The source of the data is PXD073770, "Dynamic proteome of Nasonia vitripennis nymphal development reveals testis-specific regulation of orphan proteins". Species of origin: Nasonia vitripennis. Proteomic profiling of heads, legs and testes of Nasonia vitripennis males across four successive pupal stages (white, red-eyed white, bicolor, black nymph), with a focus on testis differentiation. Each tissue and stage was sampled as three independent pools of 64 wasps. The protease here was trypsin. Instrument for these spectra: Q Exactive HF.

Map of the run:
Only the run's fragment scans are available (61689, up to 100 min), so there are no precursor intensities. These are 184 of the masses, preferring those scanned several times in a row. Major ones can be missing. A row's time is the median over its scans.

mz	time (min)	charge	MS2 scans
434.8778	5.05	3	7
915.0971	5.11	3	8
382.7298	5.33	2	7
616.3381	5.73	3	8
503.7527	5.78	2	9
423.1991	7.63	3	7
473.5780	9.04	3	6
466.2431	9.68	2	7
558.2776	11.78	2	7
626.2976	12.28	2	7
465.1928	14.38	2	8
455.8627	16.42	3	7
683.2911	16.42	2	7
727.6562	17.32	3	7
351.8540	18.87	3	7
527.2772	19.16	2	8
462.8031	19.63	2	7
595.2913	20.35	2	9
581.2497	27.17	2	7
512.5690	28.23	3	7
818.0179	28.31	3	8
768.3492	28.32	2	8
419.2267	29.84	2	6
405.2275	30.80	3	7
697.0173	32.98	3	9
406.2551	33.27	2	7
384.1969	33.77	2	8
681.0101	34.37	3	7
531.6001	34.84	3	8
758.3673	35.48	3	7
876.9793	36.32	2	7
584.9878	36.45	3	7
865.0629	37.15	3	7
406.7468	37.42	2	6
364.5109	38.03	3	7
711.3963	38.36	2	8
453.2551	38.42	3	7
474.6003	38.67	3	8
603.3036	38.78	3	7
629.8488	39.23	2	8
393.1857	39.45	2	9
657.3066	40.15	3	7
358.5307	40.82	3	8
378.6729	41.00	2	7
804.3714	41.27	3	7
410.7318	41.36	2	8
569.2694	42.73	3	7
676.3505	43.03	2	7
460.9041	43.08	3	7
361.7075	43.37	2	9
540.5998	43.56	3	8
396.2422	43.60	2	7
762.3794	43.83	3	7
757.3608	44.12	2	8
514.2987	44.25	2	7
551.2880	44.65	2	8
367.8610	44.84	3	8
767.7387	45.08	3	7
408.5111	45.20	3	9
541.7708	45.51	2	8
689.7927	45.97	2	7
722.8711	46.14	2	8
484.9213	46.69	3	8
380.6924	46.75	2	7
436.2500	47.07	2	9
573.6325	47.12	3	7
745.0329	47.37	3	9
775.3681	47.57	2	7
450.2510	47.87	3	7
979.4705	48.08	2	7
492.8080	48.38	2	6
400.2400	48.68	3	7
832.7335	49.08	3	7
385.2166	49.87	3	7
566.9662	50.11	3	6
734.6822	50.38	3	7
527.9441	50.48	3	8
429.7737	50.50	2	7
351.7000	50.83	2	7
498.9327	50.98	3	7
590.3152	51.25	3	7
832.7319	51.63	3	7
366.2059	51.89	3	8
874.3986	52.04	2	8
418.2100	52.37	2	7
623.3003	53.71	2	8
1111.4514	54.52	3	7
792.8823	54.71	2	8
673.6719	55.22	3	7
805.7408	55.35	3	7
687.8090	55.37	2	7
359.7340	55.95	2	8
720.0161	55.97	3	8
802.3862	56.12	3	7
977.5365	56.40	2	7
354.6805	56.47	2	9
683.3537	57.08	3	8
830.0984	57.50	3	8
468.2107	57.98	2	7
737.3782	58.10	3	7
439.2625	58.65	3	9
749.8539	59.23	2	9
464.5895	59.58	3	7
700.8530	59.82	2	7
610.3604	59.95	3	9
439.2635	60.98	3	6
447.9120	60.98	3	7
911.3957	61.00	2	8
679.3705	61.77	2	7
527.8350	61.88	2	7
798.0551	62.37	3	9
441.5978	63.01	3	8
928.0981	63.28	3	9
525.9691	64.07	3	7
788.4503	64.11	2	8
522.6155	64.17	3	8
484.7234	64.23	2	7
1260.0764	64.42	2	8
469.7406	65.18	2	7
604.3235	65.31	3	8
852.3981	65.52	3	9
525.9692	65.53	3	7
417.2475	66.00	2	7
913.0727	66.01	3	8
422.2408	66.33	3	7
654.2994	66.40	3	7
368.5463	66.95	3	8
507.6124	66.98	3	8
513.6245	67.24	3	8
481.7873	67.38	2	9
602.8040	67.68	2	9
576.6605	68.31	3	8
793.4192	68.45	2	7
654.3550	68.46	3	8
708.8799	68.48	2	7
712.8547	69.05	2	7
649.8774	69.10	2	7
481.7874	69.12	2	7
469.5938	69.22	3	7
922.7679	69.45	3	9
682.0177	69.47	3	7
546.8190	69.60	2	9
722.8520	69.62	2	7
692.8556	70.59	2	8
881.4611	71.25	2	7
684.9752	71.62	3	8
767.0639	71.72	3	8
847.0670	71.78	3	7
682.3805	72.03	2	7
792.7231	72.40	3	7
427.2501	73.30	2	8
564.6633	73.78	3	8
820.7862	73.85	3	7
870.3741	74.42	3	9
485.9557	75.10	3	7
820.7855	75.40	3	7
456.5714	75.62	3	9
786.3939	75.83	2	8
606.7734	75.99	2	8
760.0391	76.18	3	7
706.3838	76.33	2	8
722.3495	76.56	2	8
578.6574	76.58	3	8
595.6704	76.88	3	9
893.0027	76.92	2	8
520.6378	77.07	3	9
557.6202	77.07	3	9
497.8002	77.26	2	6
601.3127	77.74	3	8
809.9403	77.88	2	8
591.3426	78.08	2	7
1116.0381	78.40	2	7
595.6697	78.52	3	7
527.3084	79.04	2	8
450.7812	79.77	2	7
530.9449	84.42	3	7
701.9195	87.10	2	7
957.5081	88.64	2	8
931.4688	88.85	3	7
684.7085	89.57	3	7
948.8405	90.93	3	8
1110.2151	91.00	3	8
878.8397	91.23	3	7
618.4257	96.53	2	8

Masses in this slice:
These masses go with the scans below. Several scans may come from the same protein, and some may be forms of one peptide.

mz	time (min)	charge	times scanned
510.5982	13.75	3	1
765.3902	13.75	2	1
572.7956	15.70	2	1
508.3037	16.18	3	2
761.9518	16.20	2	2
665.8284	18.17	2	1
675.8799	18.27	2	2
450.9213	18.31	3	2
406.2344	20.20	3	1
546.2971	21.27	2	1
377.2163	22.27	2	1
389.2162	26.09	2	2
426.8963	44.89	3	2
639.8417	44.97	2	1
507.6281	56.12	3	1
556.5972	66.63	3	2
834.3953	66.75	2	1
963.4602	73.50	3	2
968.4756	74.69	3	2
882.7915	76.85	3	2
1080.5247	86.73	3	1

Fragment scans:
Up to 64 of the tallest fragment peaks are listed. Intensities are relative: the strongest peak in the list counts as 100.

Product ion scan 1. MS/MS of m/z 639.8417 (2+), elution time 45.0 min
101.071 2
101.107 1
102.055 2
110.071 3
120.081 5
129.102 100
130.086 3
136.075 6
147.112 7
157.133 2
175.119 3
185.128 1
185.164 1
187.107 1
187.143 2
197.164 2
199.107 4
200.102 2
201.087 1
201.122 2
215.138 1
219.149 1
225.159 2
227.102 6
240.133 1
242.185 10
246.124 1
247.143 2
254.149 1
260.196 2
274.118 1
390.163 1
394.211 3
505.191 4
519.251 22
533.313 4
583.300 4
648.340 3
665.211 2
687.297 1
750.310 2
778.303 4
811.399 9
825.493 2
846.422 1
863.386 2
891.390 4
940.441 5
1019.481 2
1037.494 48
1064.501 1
Leading candidate: LKPEYDC(cam)LLK - 99%
Protein: Obg-like ATPase 1 (A0A7M7LS78)
Fragment annotation:
- y1-H2O+, 129.10
- y8+, 1037.49
- y8++, 519.25
- b2+, 242.19
- y6+, 811.40
- y1+, 147.11
- imm(Y), 136.08
- int PE, 227.10
- y7+, 940.44
- y4+, 533.31
- int PE-CO, 199.11
- y9++, 583.30
- int PEYDC(cam)L, 778.30
- int PEYD, 505.19
- y1-NH3+, 130.09
- y5+, 648.34
- b2-NH3+, 225.16
- y2+, 260.20
- b8+, 1019.48
- imm(E), 102.06
- int PEY, 390.16
- imm(K), 101.11

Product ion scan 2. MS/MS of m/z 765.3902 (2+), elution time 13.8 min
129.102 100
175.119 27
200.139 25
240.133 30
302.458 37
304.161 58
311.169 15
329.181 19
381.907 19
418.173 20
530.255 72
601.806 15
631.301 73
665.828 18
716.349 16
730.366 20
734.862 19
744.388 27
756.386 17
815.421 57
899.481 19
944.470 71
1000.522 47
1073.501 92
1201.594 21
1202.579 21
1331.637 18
Leading candidate: AKEKEEALTPEER - 90%
Protein: Eukaryotic translation initiation factor 3 subunit J (100122713, A0A7M7G7G8)
Fragment annotation:
- y9+, 1073.50
- y5+, 631.30
- y4+, 530.26
- y8+, 944.47
- y2+, 304.16
- y7+, 815.42
- b9+, 1000.52
- y1+, 175.12
- y6+, 744.39
- b2+, 200.14
- y10+, 1201.59
- b8+, 899.48
- b3+, 329.18
- y11++, 665.83
- p-H2O++, 756.39
- b3-H2O+, 311.17

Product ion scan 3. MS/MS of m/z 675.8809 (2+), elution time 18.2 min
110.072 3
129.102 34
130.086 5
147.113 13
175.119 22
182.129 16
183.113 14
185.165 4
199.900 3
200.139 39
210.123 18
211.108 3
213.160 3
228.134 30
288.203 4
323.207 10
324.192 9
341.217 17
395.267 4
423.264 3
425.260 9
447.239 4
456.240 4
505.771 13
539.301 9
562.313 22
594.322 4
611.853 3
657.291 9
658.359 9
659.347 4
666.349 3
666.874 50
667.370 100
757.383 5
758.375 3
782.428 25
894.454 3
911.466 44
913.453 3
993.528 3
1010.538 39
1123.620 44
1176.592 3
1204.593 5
Leading candidate: QVLVEDKNHIR - 99%
Protein: Obg-like ATPase 1 (A0A7M7LS78)
Fragment annotation:
- p-NH3++, 667.37
- p-H2O++, 666.87
- y7+, 911.47
- y9+, 1123.62
- y8+, 1010.54
- a2+, 200.14
- b2+, 228.13
- y6+, 782.43
- y9++, 562.31
- y1+, 175.12
- b2-H2O+, 210.12
- b3+, 341.22
- y8++, 505.77
- b3-H2O+, 323.21
- y4+, 539.30
- b3-NH3+, 324.19
- y3+, 425.26
- y7++, 456.24
- int VL-CO, 185.17
- y7-H2O++, 447.24
- y2+, 288.20
- b4-NH3+, 423.26
- y7-NH3+, 894.45
- y10++, 611.85
- b2-NH3+, 211.11
- b6-H2O+, 666.35
- imm(H), 110.07
- int VL, 213.16

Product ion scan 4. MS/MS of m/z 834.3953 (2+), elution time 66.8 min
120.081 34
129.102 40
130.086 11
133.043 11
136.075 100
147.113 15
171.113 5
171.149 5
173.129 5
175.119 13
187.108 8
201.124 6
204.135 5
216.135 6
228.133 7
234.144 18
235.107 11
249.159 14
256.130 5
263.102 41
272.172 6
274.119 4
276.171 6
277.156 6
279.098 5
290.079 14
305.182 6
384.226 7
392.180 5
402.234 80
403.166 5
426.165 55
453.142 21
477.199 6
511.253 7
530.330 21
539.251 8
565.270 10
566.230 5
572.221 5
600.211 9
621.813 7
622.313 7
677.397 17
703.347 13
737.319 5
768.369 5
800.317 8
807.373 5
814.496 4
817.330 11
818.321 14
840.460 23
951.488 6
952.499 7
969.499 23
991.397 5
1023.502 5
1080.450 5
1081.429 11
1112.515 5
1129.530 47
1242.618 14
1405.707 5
Leading candidate: FDYLC(cam)EYFKPASK - 99%
Protein: Obg-like ATPase 1 (A0A7M7LS78)
Fragment annotation:
- imm(Y), 136.08
- y4+, 402.23
- b3+, 426.17
- y9+, 1129.53
- b2+, 263.10
- y1-H2O+, 129.10
- imm(F), 120.08
- y7+, 840.46
- y8+, 969.50
- y5+, 530.33
- int C(cam)EY, 453.14
- y2+, 234.14
- y6+, 677.40
- y1+, 147.11
- int YL-CO, 249.16
- y10+, 1242.62
- int C(cam)E, 290.08
- y11++, 703.35
- imm(C(cam)), 133.04
- a2+, 235.11
- y1-NH3+, 130.09
- y9++, 565.27
- int C(cam)EYF, 600.21
- b4+, 539.25
- a4+, 511.25
- y10++ isotope, 622.31
- y4-H2O+, 384.23
- y8-H2O+ isotope, 952.50
- y10++, 621.81
- int FK, 276.17
- y8-H2O+, 951.49
- y2-H2O+, 216.14
- y3+, 305.18
- int YL, 277.16
- int DY, 279.10
- int DYL, 392.18
- int LC(cam)E, 403.17
- int YLC(cam)E, 566.23
- int PAS, 256.13
- y9-NH3+, 1112.52
- int LC(cam), 274.12

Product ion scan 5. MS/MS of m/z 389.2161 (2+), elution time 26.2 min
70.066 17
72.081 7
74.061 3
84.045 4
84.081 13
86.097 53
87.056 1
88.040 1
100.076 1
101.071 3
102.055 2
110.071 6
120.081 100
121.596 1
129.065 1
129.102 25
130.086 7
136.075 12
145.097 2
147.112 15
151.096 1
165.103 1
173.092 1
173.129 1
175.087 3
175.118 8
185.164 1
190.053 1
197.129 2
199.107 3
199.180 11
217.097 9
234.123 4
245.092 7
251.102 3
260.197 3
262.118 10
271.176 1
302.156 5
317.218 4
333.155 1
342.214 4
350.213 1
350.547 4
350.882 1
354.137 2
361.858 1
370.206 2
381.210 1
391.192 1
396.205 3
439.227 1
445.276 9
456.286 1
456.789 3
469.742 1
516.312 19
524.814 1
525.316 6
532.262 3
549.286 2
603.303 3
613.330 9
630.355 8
Leading candidate: FNAGAGLK - 99%
Protein: Obg-like ATPase 1 (A0A7M7LS78)
Fragment annotation:
- imm(F), 120.08
- imm(L/I), 86.10
- y1-H2O+, 129.10
- y6+, 516.31
- y1+, 147.11
- imm(K-NH3), 84.08
- b2+, 262.12
- y5+, 445.28
- y7-NH3+, 613.33
- y7+, 630.36
- b2-NH3+, 245.09
- y1-NH3+, 130.09
- y3+, 317.22
- a2+, 234.12
- int AG-CO, 101.07
- y2+, 260.20
- imm(N), 87.06
- b3+, 333.16
- int AG, 129.07

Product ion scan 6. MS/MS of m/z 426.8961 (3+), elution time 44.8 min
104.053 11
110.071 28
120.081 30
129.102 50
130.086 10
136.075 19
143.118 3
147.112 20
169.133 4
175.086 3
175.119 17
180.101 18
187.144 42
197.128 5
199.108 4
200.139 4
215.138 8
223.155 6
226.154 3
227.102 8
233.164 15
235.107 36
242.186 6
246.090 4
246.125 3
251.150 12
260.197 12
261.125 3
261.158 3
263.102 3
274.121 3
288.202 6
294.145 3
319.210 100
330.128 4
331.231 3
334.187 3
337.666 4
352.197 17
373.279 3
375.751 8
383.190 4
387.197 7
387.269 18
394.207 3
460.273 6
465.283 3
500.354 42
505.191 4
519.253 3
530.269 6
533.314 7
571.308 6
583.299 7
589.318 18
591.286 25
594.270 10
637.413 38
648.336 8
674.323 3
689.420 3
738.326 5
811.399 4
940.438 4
Same neutral mass as scan 1, in a different charge state and at about the same time. The peaks in common include that scan's y1+, y2+, y4+, y5+, y6+, y7+, y8++ and y9++.
Leading candidate: LKPEYDC(cam)LLK - 99%
Protein: Obg-like ATPase 1 (A0A7M7LS78)
Fragment annotation:
- y1-H2O+, 129.10
- y3++, 187.14
- y1+, 147.11
- imm(Y), 136.08
- y2+, 260.20
- y1-NH3+, 130.09
- y5+, 648.34
- y4+, 533.31
- y9++, 583.30
- b2+, 242.19
- y6+, 811.40
- y7+, 940.44
- y8++, 519.25
- y3+, 373.28

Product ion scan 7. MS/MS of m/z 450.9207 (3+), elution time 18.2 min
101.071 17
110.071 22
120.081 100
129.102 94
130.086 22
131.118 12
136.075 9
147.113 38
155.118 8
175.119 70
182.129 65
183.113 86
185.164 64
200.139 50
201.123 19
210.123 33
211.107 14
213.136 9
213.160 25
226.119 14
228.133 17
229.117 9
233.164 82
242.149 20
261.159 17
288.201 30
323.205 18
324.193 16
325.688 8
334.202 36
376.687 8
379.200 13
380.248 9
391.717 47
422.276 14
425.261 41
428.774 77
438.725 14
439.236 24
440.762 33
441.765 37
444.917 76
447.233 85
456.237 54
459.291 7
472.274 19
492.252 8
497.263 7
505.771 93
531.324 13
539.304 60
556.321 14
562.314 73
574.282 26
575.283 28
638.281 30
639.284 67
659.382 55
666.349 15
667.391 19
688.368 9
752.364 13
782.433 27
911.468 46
The same neutral mass as scan 3, in a different charge state and at about the same time. Shared peaks include that scan's y1+, y2+, y3+, y4+, y7+, y7++, y8++ and y9++.
Leading candidate: QVLVEDKNHIR - 99%
Protein: Obg-like ATPase 1 (A0A7M7LS78)
Fragment annotation:
- y8++, 505.77
- y7-H2O++, 447.23
- p-H2O+++, 444.92
- y9++, 562.31
- y1+, 175.12
- int VL-CO, 185.16
- y4+, 539.30
- y7++, 456.24
- a2+, 200.14
- y6++, 391.72
- y7+, 911.47
- y3+, 425.26
- y5++, 334.20
- b2-H2O+, 210.12
- y2+, 288.20
- int VL, 213.16
- imm(H), 110.07
- int VE-CO, 201.12
- b3-H2O+, 323.21
- a1+, 101.07
- b2+, 228.13
- b3-NH3+, 324.19
- b6-H2O+, 666.35
- b4-H2O+, 422.28
- b2-NH3+, 211.11
- y3++, 213.14
- int VE, 229.12
- y5-NH3++, 325.69
- y8-NH3++, 497.26

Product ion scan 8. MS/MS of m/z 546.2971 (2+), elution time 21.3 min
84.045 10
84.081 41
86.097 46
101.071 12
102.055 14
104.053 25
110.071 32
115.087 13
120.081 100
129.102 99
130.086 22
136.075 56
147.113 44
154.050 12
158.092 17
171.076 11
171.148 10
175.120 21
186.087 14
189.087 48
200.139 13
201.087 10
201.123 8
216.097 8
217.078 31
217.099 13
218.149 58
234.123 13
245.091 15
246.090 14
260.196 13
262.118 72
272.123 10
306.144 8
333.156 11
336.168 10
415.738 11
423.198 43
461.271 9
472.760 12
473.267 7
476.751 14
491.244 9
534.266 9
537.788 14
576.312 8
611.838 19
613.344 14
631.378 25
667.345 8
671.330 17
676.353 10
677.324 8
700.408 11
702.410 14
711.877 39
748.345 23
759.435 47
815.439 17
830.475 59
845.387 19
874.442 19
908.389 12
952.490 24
Against scan 5, the neutral mass is about 314.16 Da heavier. Shared peaks include scan 5's b2+, b3+ and y1+. Moved by the same mass: scan 5's y3+ to 631.38 (y6+ here), y5+ to 759.44 (y8+ here), y6+ to 830.48 (y9+ here).
Leading candidate: FNAGAGLKDAK - 99%
Protein: Obg-like ATPase 1 (A0A7M7LS78)
Fragment annotation:
- imm(F), 120.08
- y1-H2O+, 129.10
- b2+, 262.12
- y9+, 830.48
- y2+, 218.15
- y8+, 759.44
- imm(L/I), 86.10
- y1+, 147.11
- imm(K-NH3), 84.08
- y6+, 631.38
- y1-NH3+, 130.09
- b9+, 874.44
- int NA-CO, 158.09
- b2-NH3+, 245.09
- p-NH3++, 537.79
- y7+, 702.41
- int NA, 186.09
- y2-H2O+, 200.14
- a2+, 234.12
- y10++, 472.76
- y9++, 415.74
- b3+, 333.16
- y4+, 461.27
- y2-NH3+, 201.12

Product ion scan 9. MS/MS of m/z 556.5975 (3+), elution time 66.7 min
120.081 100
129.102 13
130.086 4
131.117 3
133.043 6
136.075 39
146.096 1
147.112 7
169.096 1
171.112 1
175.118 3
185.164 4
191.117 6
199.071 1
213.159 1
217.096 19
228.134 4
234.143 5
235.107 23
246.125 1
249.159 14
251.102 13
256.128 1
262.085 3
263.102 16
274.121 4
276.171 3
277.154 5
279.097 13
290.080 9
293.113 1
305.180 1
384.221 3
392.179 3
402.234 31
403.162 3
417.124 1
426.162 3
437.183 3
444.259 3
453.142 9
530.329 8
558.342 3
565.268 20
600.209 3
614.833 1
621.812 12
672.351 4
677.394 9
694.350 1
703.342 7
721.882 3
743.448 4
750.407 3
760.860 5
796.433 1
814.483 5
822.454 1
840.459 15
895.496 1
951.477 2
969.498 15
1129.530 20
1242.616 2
The same neutral mass as scan 4, in a different charge state and at about the same time. The peaks in common include that scan's y6+, y7+, y8+, y9+, y9++, y10+, y10++ and y11++.
Leading candidate: FDYLC(cam)EYFKPASK - 99%
Protein: Obg-like ATPase 1 (A0A7M7LS78)
Fragment annotation:
- imm(F), 120.08
- imm(Y), 136.08
- y4+, 402.23
- a2+, 235.11
- y9++, 565.27
- y9+, 1129.53
- b2+, 263.10
- y7+, 840.46
- y8+, 969.50
- int YL-CO, 249.16
- y1-H2O+, 129.10
- int DY, 279.10
- int DY-CO, 251.10
- y10++, 621.81
- int C(cam)EY, 453.14
- y6+, 677.39
- int C(cam)E, 290.08
- y5+, 530.33
- y1+, 147.11
- y11++, 703.34
- imm(C(cam)), 133.04
- y2+, 234.14
- int YL, 277.15
- y12++, 760.86
- y1-NH3+, 130.09
- int LC(cam), 274.12
- int LC(cam)E, 403.16
- int C(cam)E-CO, 262.09
- b3+, 426.16
- int YLC(cam), 437.18
- y4-H2O+, 384.22
- int FK, 276.17
- int FKPA, 444.26
- int DYL, 392.18
- int C(cam)EYF, 600.21
- y10+, 1242.62
- int LC(cam)-CO, 246.13
- y3+, 305.18
- int PA, 169.10
- int EY, 293.11
- y7-H2O+, 822.45
- int PAS, 256.13

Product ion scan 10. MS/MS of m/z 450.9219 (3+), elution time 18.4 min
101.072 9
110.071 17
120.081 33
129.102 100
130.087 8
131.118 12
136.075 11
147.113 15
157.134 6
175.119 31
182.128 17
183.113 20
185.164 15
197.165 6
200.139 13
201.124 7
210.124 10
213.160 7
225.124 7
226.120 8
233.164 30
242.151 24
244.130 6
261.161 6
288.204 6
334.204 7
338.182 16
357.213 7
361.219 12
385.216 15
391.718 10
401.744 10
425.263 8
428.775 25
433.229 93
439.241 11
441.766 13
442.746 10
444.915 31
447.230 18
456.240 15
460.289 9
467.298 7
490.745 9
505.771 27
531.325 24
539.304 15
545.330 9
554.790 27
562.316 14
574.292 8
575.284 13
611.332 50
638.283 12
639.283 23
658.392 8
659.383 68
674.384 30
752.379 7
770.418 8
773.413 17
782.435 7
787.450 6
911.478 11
Same neutral mass as scan 3, at another charge and at about the same time. Shared peaks include scan 3's y2+, y3+, y4+, y6+, y7+, y7++, y8++ and y9++.
Leading candidate: QVLVEDKNHIR - 99%
Protein: Obg-like ATPase 1 (A0A7M7LS78)
Fragment annotation:
- y1+, 175.12
- p-H2O+++, 444.92
- y8++, 505.77
- y7-H2O++, 447.23
- imm(H), 110.07
- y7++, 456.24
- y4+, 539.30
- y9++, 562.32
- a2+, 200.14
- y7+, 911.48
- y6++, 391.72
- b2-H2O+, 210.12
- a1+, 101.07
- y3+, 425.26
- y6+, 782.44
- y5++, 334.20
- y2+, 288.20

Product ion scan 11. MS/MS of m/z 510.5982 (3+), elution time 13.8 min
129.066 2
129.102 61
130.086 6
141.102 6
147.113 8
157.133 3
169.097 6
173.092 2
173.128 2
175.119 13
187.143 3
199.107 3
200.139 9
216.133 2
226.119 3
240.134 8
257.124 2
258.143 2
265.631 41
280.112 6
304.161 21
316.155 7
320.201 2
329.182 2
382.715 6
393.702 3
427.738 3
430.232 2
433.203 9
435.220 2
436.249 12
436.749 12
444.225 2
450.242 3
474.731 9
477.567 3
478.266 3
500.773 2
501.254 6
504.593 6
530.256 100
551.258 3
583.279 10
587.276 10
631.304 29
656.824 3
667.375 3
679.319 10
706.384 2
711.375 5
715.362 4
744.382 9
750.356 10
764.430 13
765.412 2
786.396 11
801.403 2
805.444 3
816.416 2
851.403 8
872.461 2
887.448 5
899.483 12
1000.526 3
Same neutral mass as scan 2, at another charge and at about the same time. Shared peaks include scan 2's b3+, b8+, b9+, y1+, y2+, y4+, y5+ and y6+.
Leading candidate: AKEKEEALTPEER - 99%
Protein: Eukaryotic translation initiation factor 3 subunit J (100122713, A0A7M7G7G8)
Fragment annotation:
- y4+, 530.26
- y4++, 265.63
- y5+, 631.30
- y2+, 304.16
- y1+, 175.12
- b8+, 899.48
- b7+, 786.40
- b2+, 200.14
- y3+, 433.20
- y6+, 744.38
- int KE-H2O, 240.13
- y5++, 316.16
- p-H2O+++, 504.59
- b6+, 715.36
- b8++, 450.24
- b7++, 393.70
- int TP, 199.11
- b9+, 1000.53
- y11-H2O++, 656.82
- int KE, 258.14
- b9++, 500.77
- b3+, 329.18
Likely co-fragmented peptide: APTAQSSMAR, charge 2, m/z 510.25; its peaks: b2+ 169.10, y5+ 551.26, y6+ 679.32, y7+ 750.36, y8+ 851.40

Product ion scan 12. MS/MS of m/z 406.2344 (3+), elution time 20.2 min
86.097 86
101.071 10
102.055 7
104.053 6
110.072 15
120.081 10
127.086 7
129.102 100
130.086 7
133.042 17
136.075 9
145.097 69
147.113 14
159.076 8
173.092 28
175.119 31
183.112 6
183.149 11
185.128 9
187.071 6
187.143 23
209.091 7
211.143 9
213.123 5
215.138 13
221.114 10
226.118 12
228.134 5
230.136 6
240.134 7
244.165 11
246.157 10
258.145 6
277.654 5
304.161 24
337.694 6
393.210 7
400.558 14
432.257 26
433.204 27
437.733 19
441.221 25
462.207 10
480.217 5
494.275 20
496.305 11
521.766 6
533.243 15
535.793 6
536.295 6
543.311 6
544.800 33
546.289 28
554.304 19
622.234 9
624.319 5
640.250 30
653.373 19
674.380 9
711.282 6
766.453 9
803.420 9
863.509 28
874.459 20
Leading candidate: KTLAEKIEER - 99%
Protein: Eukaryotic translation initiation factor 3 subunit J (100122713, A0A7M7G7G8)
Fragment annotation:
- imm(L/I), 86.10
- y9++, 544.80
- y1+, 175.12
- y4+, 546.29
- y3+, 433.20
- y2+, 304.16
- y7+, 874.46
- y8++, 494.28
- y7++, 437.73
- p-NH3+++, 400.56
- y5+, 674.38
- y6+, 803.42
- imm(E), 102.06
- y6-H2O++, 393.21
- b5+, 543.31
- y5++, 337.69
- y9-H2O++ isotope, 536.30
- y9-H2O++, 535.79
- b2-NH3+, 213.12

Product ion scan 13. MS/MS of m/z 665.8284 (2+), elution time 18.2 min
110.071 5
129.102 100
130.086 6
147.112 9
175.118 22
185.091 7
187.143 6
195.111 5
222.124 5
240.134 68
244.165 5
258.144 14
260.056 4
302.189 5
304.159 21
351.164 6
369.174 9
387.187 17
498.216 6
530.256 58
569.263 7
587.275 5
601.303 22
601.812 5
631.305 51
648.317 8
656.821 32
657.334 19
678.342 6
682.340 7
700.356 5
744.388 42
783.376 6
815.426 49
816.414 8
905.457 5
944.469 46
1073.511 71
Relative to scan 2, the neutral mass is about 199.12 Da lighter. Recurring here: that scan's y1+, y2+, y4+, y5+, y6+, y7+, y8+ and y9+. Shifted by that mass: that scan's b8+ to 700.36 (b6+ here).
Leading candidate: EKEEALTPEER - 99%
Protein: Eukaryotic translation initiation factor 3 subunit J (100122713, A0A7M7G7G8)
Fragment annotation:
- y9+, 1073.51
- b2-H2O+, 240.13
- y4+, 530.26
- y5+, 631.31
- y7+, 815.43
- y8+, 944.47
- y6+, 744.39
- p-H2O++, 656.82
- y1+, 175.12
- y10++, 601.30
- y2+, 304.16
- b3+, 387.19
- b2+, 258.14
- b3-H2O+, 369.17
- b6-H2O+, 682.34
- b4-H2O+, 498.22
- b6+, 700.36

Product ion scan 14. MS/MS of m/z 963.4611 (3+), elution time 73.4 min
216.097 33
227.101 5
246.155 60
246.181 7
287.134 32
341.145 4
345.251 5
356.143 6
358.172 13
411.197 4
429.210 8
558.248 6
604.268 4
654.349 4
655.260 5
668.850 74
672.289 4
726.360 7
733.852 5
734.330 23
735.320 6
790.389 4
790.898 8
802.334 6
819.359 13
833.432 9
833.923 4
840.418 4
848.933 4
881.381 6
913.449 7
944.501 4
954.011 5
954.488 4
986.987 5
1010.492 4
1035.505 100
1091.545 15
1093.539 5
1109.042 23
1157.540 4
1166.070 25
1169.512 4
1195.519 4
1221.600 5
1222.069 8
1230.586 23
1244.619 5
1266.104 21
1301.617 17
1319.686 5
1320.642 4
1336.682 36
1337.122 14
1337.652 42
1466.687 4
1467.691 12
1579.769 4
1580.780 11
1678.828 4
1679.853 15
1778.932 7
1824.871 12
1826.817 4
Leading candidate: SQAAAENFPFC(cam)TIDPNESRVPVPDAR - 99%
Protein: Obg-like ATPase 1 (A0A7M7LS78)
Fragment annotation:
- y18++, 1035.51
- y12++, 668.85
- y2+, 246.16
- y12+, 1336.68
- b2+, 216.10
- b3+, 287.13
- y20++, 1166.07
- y19++, 1109.04
- y21++, 1230.59
- y22++, 1266.10
- y23++, 1301.62
- y24++, 1337.12
- b8+, 819.36
- b4+, 358.17
- y15++, 833.43
- y21-NH3++, 1222.07
- b5+, 429.21
- y13++, 726.36
- y16++, 913.45
- b8-NH3+, 802.33
- b6+, 558.25
- y17++, 986.99
- y12-NH3+, 1319.69
- b7-NH3+, 655.26
- y21-H2O++, 1221.60
- b5-H2O+, 411.20
- b4-NH3+, 341.15
- b7+, 672.29
- b21-H2O++, 1157.54
- y6+, 654.35

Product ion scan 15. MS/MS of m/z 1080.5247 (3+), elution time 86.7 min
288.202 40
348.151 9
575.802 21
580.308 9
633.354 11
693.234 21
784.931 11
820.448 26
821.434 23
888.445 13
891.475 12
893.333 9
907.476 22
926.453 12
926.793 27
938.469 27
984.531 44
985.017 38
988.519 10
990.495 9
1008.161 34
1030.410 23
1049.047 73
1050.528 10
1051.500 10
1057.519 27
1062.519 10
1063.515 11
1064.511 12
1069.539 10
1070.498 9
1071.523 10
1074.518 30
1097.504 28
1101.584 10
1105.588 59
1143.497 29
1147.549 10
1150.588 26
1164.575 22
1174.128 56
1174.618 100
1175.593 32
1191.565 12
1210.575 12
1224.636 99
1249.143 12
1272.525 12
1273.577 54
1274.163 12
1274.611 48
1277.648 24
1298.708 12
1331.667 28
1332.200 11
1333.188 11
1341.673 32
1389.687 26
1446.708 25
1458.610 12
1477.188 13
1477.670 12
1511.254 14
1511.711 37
Leading candidate: AFEDDDVTHIEGEVNPVRDLEIISEELR - 90%
Protein: Obg-like ATPase 1 (A0A7M7LS78)
Fragment annotation:
- y21++, 1224.64
- y18++, 1049.05
- y19++, 1105.59
- y20++, 1174.13
- y17++, 984.53
- y2+, 288.20
- p-H2O+++, 1074.52
- b10+, 1143.50
- y23++, 1331.67
- y25++, 1446.71
- b9+, 1030.41
- b6+, 693.23
- y26++, 1511.25
- b11+, 1272.53
- b13+, 1458.61
- y22++, 1274.16
- y15++, 891.48
- y13++, 784.93
- y8+, 988.52
- b3+, 348.15

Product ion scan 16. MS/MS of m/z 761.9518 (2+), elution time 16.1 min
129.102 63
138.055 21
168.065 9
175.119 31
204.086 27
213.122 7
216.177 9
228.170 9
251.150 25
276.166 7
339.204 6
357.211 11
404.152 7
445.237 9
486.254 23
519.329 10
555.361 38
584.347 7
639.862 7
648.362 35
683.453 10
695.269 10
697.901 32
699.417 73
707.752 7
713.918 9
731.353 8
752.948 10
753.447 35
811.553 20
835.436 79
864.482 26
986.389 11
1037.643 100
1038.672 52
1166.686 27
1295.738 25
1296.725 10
Leading candidate: KVEEPEKKPLIGR - 99%
Protein: Obg-like ATPase 1 (A0A7M7LS78)
Fragment annotation:
- y9+, 1037.64
- y5+, 555.36
- y11++, 648.36
- y12++, 697.90
- y1+, 175.12
- y10+, 1166.69
- y11+, 1295.74
- b4+, 486.25
- y7+, 811.55
- b3+, 357.21
- p-H2O++, 752.95
- y9++, 519.33
- y6+, 683.45
- b2+, 228.17
- y11-NH3++, 639.86
- b3-H2O+, 339.20

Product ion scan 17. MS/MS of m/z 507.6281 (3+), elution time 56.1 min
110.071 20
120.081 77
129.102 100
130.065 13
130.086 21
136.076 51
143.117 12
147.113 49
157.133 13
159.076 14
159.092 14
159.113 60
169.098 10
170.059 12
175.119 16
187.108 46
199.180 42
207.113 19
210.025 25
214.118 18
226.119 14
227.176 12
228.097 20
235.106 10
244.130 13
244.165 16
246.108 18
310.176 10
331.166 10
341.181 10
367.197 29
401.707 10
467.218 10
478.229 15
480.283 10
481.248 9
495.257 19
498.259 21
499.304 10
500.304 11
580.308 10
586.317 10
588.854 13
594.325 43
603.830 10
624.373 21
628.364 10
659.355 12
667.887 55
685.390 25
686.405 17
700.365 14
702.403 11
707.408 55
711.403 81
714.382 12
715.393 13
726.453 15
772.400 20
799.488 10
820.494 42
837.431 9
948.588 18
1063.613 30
Leading candidate: VSSALDKIIVQGYK - 99%
Protein: Obg-like ATPase 1 (A0A7M7LS78)
Fragment annotation:
- y1-H2O+, 129.10
- y13++, 711.40
- a2+, 159.11
- y6+, 707.41
- y12++, 667.89
- imm(Y), 136.08
- y1+, 147.11
- b2+, 187.11
- y5+, 594.33
- int II-CO, 199.18
- y7+, 820.49
- y9+, 1063.61
- y3+, 367.20
- y1-NH3+, 130.09
- y11++, 624.37
- int SSA-H2O, 228.10
- y4+, 495.26
- y8+, 948.59
- int SSA, 246.11
- y4-NH3+, 478.23
- int SA, 159.08
- y10++, 588.85
- int DK, 244.13
- int II, 227.18
- y13-H2O++, 702.40
- y2+, 310.18
- b2-H2O+, 169.10

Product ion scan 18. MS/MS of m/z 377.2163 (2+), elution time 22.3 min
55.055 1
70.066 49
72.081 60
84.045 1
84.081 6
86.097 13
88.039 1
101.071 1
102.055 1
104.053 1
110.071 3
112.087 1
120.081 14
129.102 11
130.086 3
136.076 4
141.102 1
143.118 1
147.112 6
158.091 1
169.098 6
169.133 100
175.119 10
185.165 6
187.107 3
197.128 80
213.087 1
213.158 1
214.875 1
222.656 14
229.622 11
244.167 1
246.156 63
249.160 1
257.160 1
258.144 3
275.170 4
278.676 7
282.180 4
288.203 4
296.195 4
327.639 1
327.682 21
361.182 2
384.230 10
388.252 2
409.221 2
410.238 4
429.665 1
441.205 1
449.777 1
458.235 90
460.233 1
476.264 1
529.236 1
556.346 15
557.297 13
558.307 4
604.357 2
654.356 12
Leading candidate: VPVPDAR - 99%
Protein: Obg-like ATPase 1 (A0A7M7LS78)
Fragment annotation:
- a2+, 169.13
- y4+, 458.24
- b2+, 197.13
- y2+, 246.16
- imm(V), 72.08
- imm(P), 70.07
- y6++, 327.68
- y5+, 557.30
- y6+, 654.36
- y4++, 229.62
- y1+, 175.12
- b3+, 296.20
- y3+, 361.18
- int PD, 213.09
- imm(D), 88.04
- y1-NH3+, 158.09
- y4-NH3+, 441.21
- imm(R-NH3), 112.09

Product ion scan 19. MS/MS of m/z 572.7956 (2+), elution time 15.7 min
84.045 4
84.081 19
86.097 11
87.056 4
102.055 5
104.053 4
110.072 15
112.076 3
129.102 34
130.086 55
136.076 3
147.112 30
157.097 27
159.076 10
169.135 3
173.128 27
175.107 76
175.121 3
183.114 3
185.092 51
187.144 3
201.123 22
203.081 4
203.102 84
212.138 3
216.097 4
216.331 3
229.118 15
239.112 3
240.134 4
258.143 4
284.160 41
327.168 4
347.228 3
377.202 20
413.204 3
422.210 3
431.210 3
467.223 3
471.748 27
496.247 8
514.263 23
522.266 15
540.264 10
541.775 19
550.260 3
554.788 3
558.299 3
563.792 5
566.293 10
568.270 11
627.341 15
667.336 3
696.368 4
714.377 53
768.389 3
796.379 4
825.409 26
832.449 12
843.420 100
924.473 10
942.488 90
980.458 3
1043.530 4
Leading candidate: TTVESLHTEK - 99%
Protein: Eukaryotic translation initiation factor 3 subunit J (100122713, A0A7M7G7G8)
Fragment annotation:
- y7+, 843.42
- y8+, 942.49
- b2+, 203.10
- a2+, 175.11
- y1-NH3+, 130.09
- y6+, 714.38
- b2-H2O+, 185.09
- b3-H2O+, 284.16
- y1-H2O+, 129.10
- y1+, 147.11
- y8++, 471.75
- int TV-CO, 173.13
- y7-H2O+, 825.41
- y4+, 514.26
- int TV, 201.12
- y3+, 377.20
- imm(K-NH3), 84.08
- imm(H), 110.07
- y9++, 522.27
- int VE, 229.12
- y5+, 627.34
- imm(L/I), 86.10
- y8-H2O+, 924.47
- y4-H2O+, 496.25
- imm(E), 102.06
- p-H2O++, 563.79
- y2-H2O+, 258.14
- imm(E-H2O), 84.05
- y9+, 1043.53
- y6-H2O+, 696.37
- b7+, 768.39
- y7++, 422.21
- b4+, 431.21
- int HT, 239.11
- b4-H2O+, 413.20
- b9-H2O+, 980.46
- int ESLH, 467.22
- int TV-H2O, 183.11

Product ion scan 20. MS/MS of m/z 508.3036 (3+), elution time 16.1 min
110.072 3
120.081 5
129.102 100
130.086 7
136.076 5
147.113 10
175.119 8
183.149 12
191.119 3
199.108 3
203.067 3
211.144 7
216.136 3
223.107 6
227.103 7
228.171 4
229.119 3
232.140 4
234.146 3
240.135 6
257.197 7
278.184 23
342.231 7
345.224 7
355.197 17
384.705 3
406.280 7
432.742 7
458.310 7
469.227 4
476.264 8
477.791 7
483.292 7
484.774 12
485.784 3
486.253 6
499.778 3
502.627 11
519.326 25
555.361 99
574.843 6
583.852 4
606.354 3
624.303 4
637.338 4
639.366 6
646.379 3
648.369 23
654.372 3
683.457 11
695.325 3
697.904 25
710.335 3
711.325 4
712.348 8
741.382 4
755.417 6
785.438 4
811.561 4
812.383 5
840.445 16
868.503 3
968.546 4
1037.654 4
Same neutral mass as scan 16, at another charge and at about the same time. The peaks in common include scan 16's b4+, y1+, y5+, y6+, y9+, y9++, y11++ and y12++.
Leading candidate: KVEEPEKKPLIGR - 99%
Protein: Obg-like ATPase 1 (A0A7M7LS78)
Fragment annotation:
- y5+, 555.36
- y12++, 697.90
- y9++, 519.33
- y5++, 278.18
- y11++, 648.37
- int PEK, 355.20
- b7+, 840.45
- b8++, 484.77
- p-NH3+++, 502.63
- y6+, 683.46
- b6+, 712.35
- y1+, 175.12
- b8-NH3++, 476.26
- y6++, 342.23
- b2-NH3+, 211.14
- int EP, 227.10
- y3+, 345.22
- int PEKK, 483.29
- y7++, 406.28
- int KK, 257.20
- y4+, 458.31
- y10-H2O++, 574.84
- y11-H2O++, 639.37
- b4+, 486.25
- y9+, 1037.65
- b8+, 968.55
- y10++, 583.85
- y2+, 232.14
- b4-NH3+, 469.23
- b2+, 228.17
- int VE, 229.12
- b11++, 646.38
- b6-NH3+, 695.33
- int EP-CO, 199.11

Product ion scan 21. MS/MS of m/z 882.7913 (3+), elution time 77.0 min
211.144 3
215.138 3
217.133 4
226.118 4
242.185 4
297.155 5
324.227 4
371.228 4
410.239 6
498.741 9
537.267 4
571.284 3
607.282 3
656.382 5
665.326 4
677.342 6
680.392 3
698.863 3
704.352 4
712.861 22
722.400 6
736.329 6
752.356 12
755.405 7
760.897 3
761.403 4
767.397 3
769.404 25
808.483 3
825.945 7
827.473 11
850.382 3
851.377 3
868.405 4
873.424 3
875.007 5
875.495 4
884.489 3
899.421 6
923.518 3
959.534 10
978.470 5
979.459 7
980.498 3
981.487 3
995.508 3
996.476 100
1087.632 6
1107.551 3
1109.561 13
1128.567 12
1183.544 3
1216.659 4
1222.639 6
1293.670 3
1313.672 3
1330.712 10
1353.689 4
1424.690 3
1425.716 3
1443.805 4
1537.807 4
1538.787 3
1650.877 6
Leading candidate: IKEWVDKNDPGAALIPFSGAFENK - 99%
Protein: Obg-like ATPase 1 (A0A7M7LS78)
Fragment annotation:
- y9+, 996.48
- b14++, 769.40
- b13++, 712.86
- y10+, 1109.56
- y7+, 752.36
- b9+, 1128.57
- y9++, 498.74
- y9-NH3+, 979.46
- b15++, 825.95
- b15+, 1650.88
- y8+, 899.42
- y11+, 1222.64
- int PGAAL, 410.24
- b12++, 677.34
- y9-H2O+, 978.47
- int PGAA, 297.16
- b5+, 656.38
- y4+, 537.27
- int LIP, 324.23
- y6+, 665.33
- b2+, 242.19
- b14+, 1537.81
- b13-NH3++, 704.35
- b3+, 371.23
- int PGA, 226.12
- b14-NH3++ isotope, 761.40
- b12+, 1353.69
- int IP, 211.14
- b14-NH3++, 760.90
- y12+, 1293.67
- int PFSGAF, 607.28

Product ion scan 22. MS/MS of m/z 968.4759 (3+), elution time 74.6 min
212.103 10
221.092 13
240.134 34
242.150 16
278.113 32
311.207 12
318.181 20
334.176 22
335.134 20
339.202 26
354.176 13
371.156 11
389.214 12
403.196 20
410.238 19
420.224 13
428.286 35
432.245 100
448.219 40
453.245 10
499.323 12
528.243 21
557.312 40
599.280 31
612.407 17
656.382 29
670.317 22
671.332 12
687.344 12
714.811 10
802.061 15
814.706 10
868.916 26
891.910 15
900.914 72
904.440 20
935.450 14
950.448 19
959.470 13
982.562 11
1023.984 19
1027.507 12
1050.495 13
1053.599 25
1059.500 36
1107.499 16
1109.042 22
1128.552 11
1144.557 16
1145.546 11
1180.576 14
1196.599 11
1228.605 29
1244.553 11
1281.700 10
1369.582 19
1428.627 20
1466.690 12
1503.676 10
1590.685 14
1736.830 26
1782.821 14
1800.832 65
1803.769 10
Leading candidate: none found

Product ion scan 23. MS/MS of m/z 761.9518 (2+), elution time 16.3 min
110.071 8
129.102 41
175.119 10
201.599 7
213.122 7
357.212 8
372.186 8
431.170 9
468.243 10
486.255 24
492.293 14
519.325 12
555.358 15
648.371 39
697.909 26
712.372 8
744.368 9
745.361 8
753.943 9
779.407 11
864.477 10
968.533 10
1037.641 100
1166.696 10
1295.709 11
Same precursor as scan 16 and at about the same time. Shared peaks include scan 16's y1+, y5+, y9+, y9++, y10+, y11+, y11++ and y12++.
Leading candidate: KVEEPEKKPLIGR - 99%
Protein: Obg-like ATPase 1 (A0A7M7LS78)
Fragment annotation:
- y9+, 1037.64
- y11++, 648.37
- y12++, 697.91
- b4+, 486.26
- y5+, 555.36
- y9++, 519.33
- y11+, 1295.71
- y10+, 1166.70
- b8+, 968.53
- y1+, 175.12
- b4-H2O+, 468.24
- b3+, 357.21

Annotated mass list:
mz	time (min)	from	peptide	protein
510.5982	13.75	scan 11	AKEKEEALTPEER	Eukaryotic translation initiation factor 3 subunit J (A0A7M7G7G8)
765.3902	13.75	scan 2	AKEKEEALTPEER	Eukaryotic translation initiation factor 3 subunit J (A0A7M7G7G8)
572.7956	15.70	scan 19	TTVESLHTEK	Eukaryotic translation initiation factor 3 subunit J (A0A7M7G7G8)
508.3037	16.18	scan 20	KVEEPEKKPLIGR	Obg-like ATPase 1 (A0A7M7LS78)
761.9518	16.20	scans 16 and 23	KVEEPEKKPLIGR	Obg-like ATPase 1 (A0A7M7LS78)
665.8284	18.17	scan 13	EKEEALTPEER	Eukaryotic translation initiation factor 3 subunit J (A0A7M7G7G8)
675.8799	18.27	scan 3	QVLVEDKNHIR	Obg-like ATPase 1 (A0A7M7LS78)
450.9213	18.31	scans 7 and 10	QVLVEDKNHIR	Obg-like ATPase 1 (A0A7M7LS78)
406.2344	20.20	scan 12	KTLAEKIEER	Eukaryotic translation initiation factor 3 subunit J (A0A7M7G7G8)
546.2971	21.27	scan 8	FNAGAGLKDAK	Obg-like ATPase 1 (A0A7M7LS78)
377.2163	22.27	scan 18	VPVPDAR	Obg-like ATPase 1 (A0A7M7LS78)
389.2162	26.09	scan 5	FNAGAGLK	Obg-like ATPase 1 (A0A7M7LS78)
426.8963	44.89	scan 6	LKPEYDC(cam)LLK	Obg-like ATPase 1 (A0A7M7LS78)
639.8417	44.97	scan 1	LKPEYDC(cam)LLK	Obg-like ATPase 1 (A0A7M7LS78)
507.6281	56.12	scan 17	VSSALDKIIVQGYK	Obg-like ATPase 1 (A0A7M7LS78)
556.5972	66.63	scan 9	FDYLC(cam)EYFKPASK	Obg-like ATPase 1 (A0A7M7LS78)
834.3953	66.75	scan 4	FDYLC(cam)EYFKPASK	Obg-like ATPase 1 (A0A7M7LS78)
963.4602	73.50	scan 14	SQAAAENFPFC(cam)TIDPNESRVPVPDAR	Obg-like ATPase 1 (A0A7M7LS78)
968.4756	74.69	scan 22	unassigned	-
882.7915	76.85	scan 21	IKEWVDKNDPGAALIPFSGAFENK	Obg-like ATPase 1 (A0A7M7LS78)
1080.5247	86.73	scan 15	AFEDDDVTHIEGEVNPVRDLEIISEELR	Obg-like ATPase 1 (A0A7M7LS78)

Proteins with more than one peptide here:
- Scans 1, 3, 4, 5, 6, 7, 8, 9, 10, 14, 15, 16, 17, 18, 20, 21 and 23: 11 peptides of Obg-like ATPase 1 (A0A7M7LS78). These scans cover residues 5-17, 44-82, 125-152, 178-187, 190-200, 245-268, 286-299 and 385-395 of its 397 residues.
- Scans 2, 11, 12, 13 and 19: 4 peptides of Eukaryotic translation initiation factor 3 subunit J (100122713, A0A7M7G7G8). These scans cover residues 63-72, 84-96 and 184-193 of its 233 residues.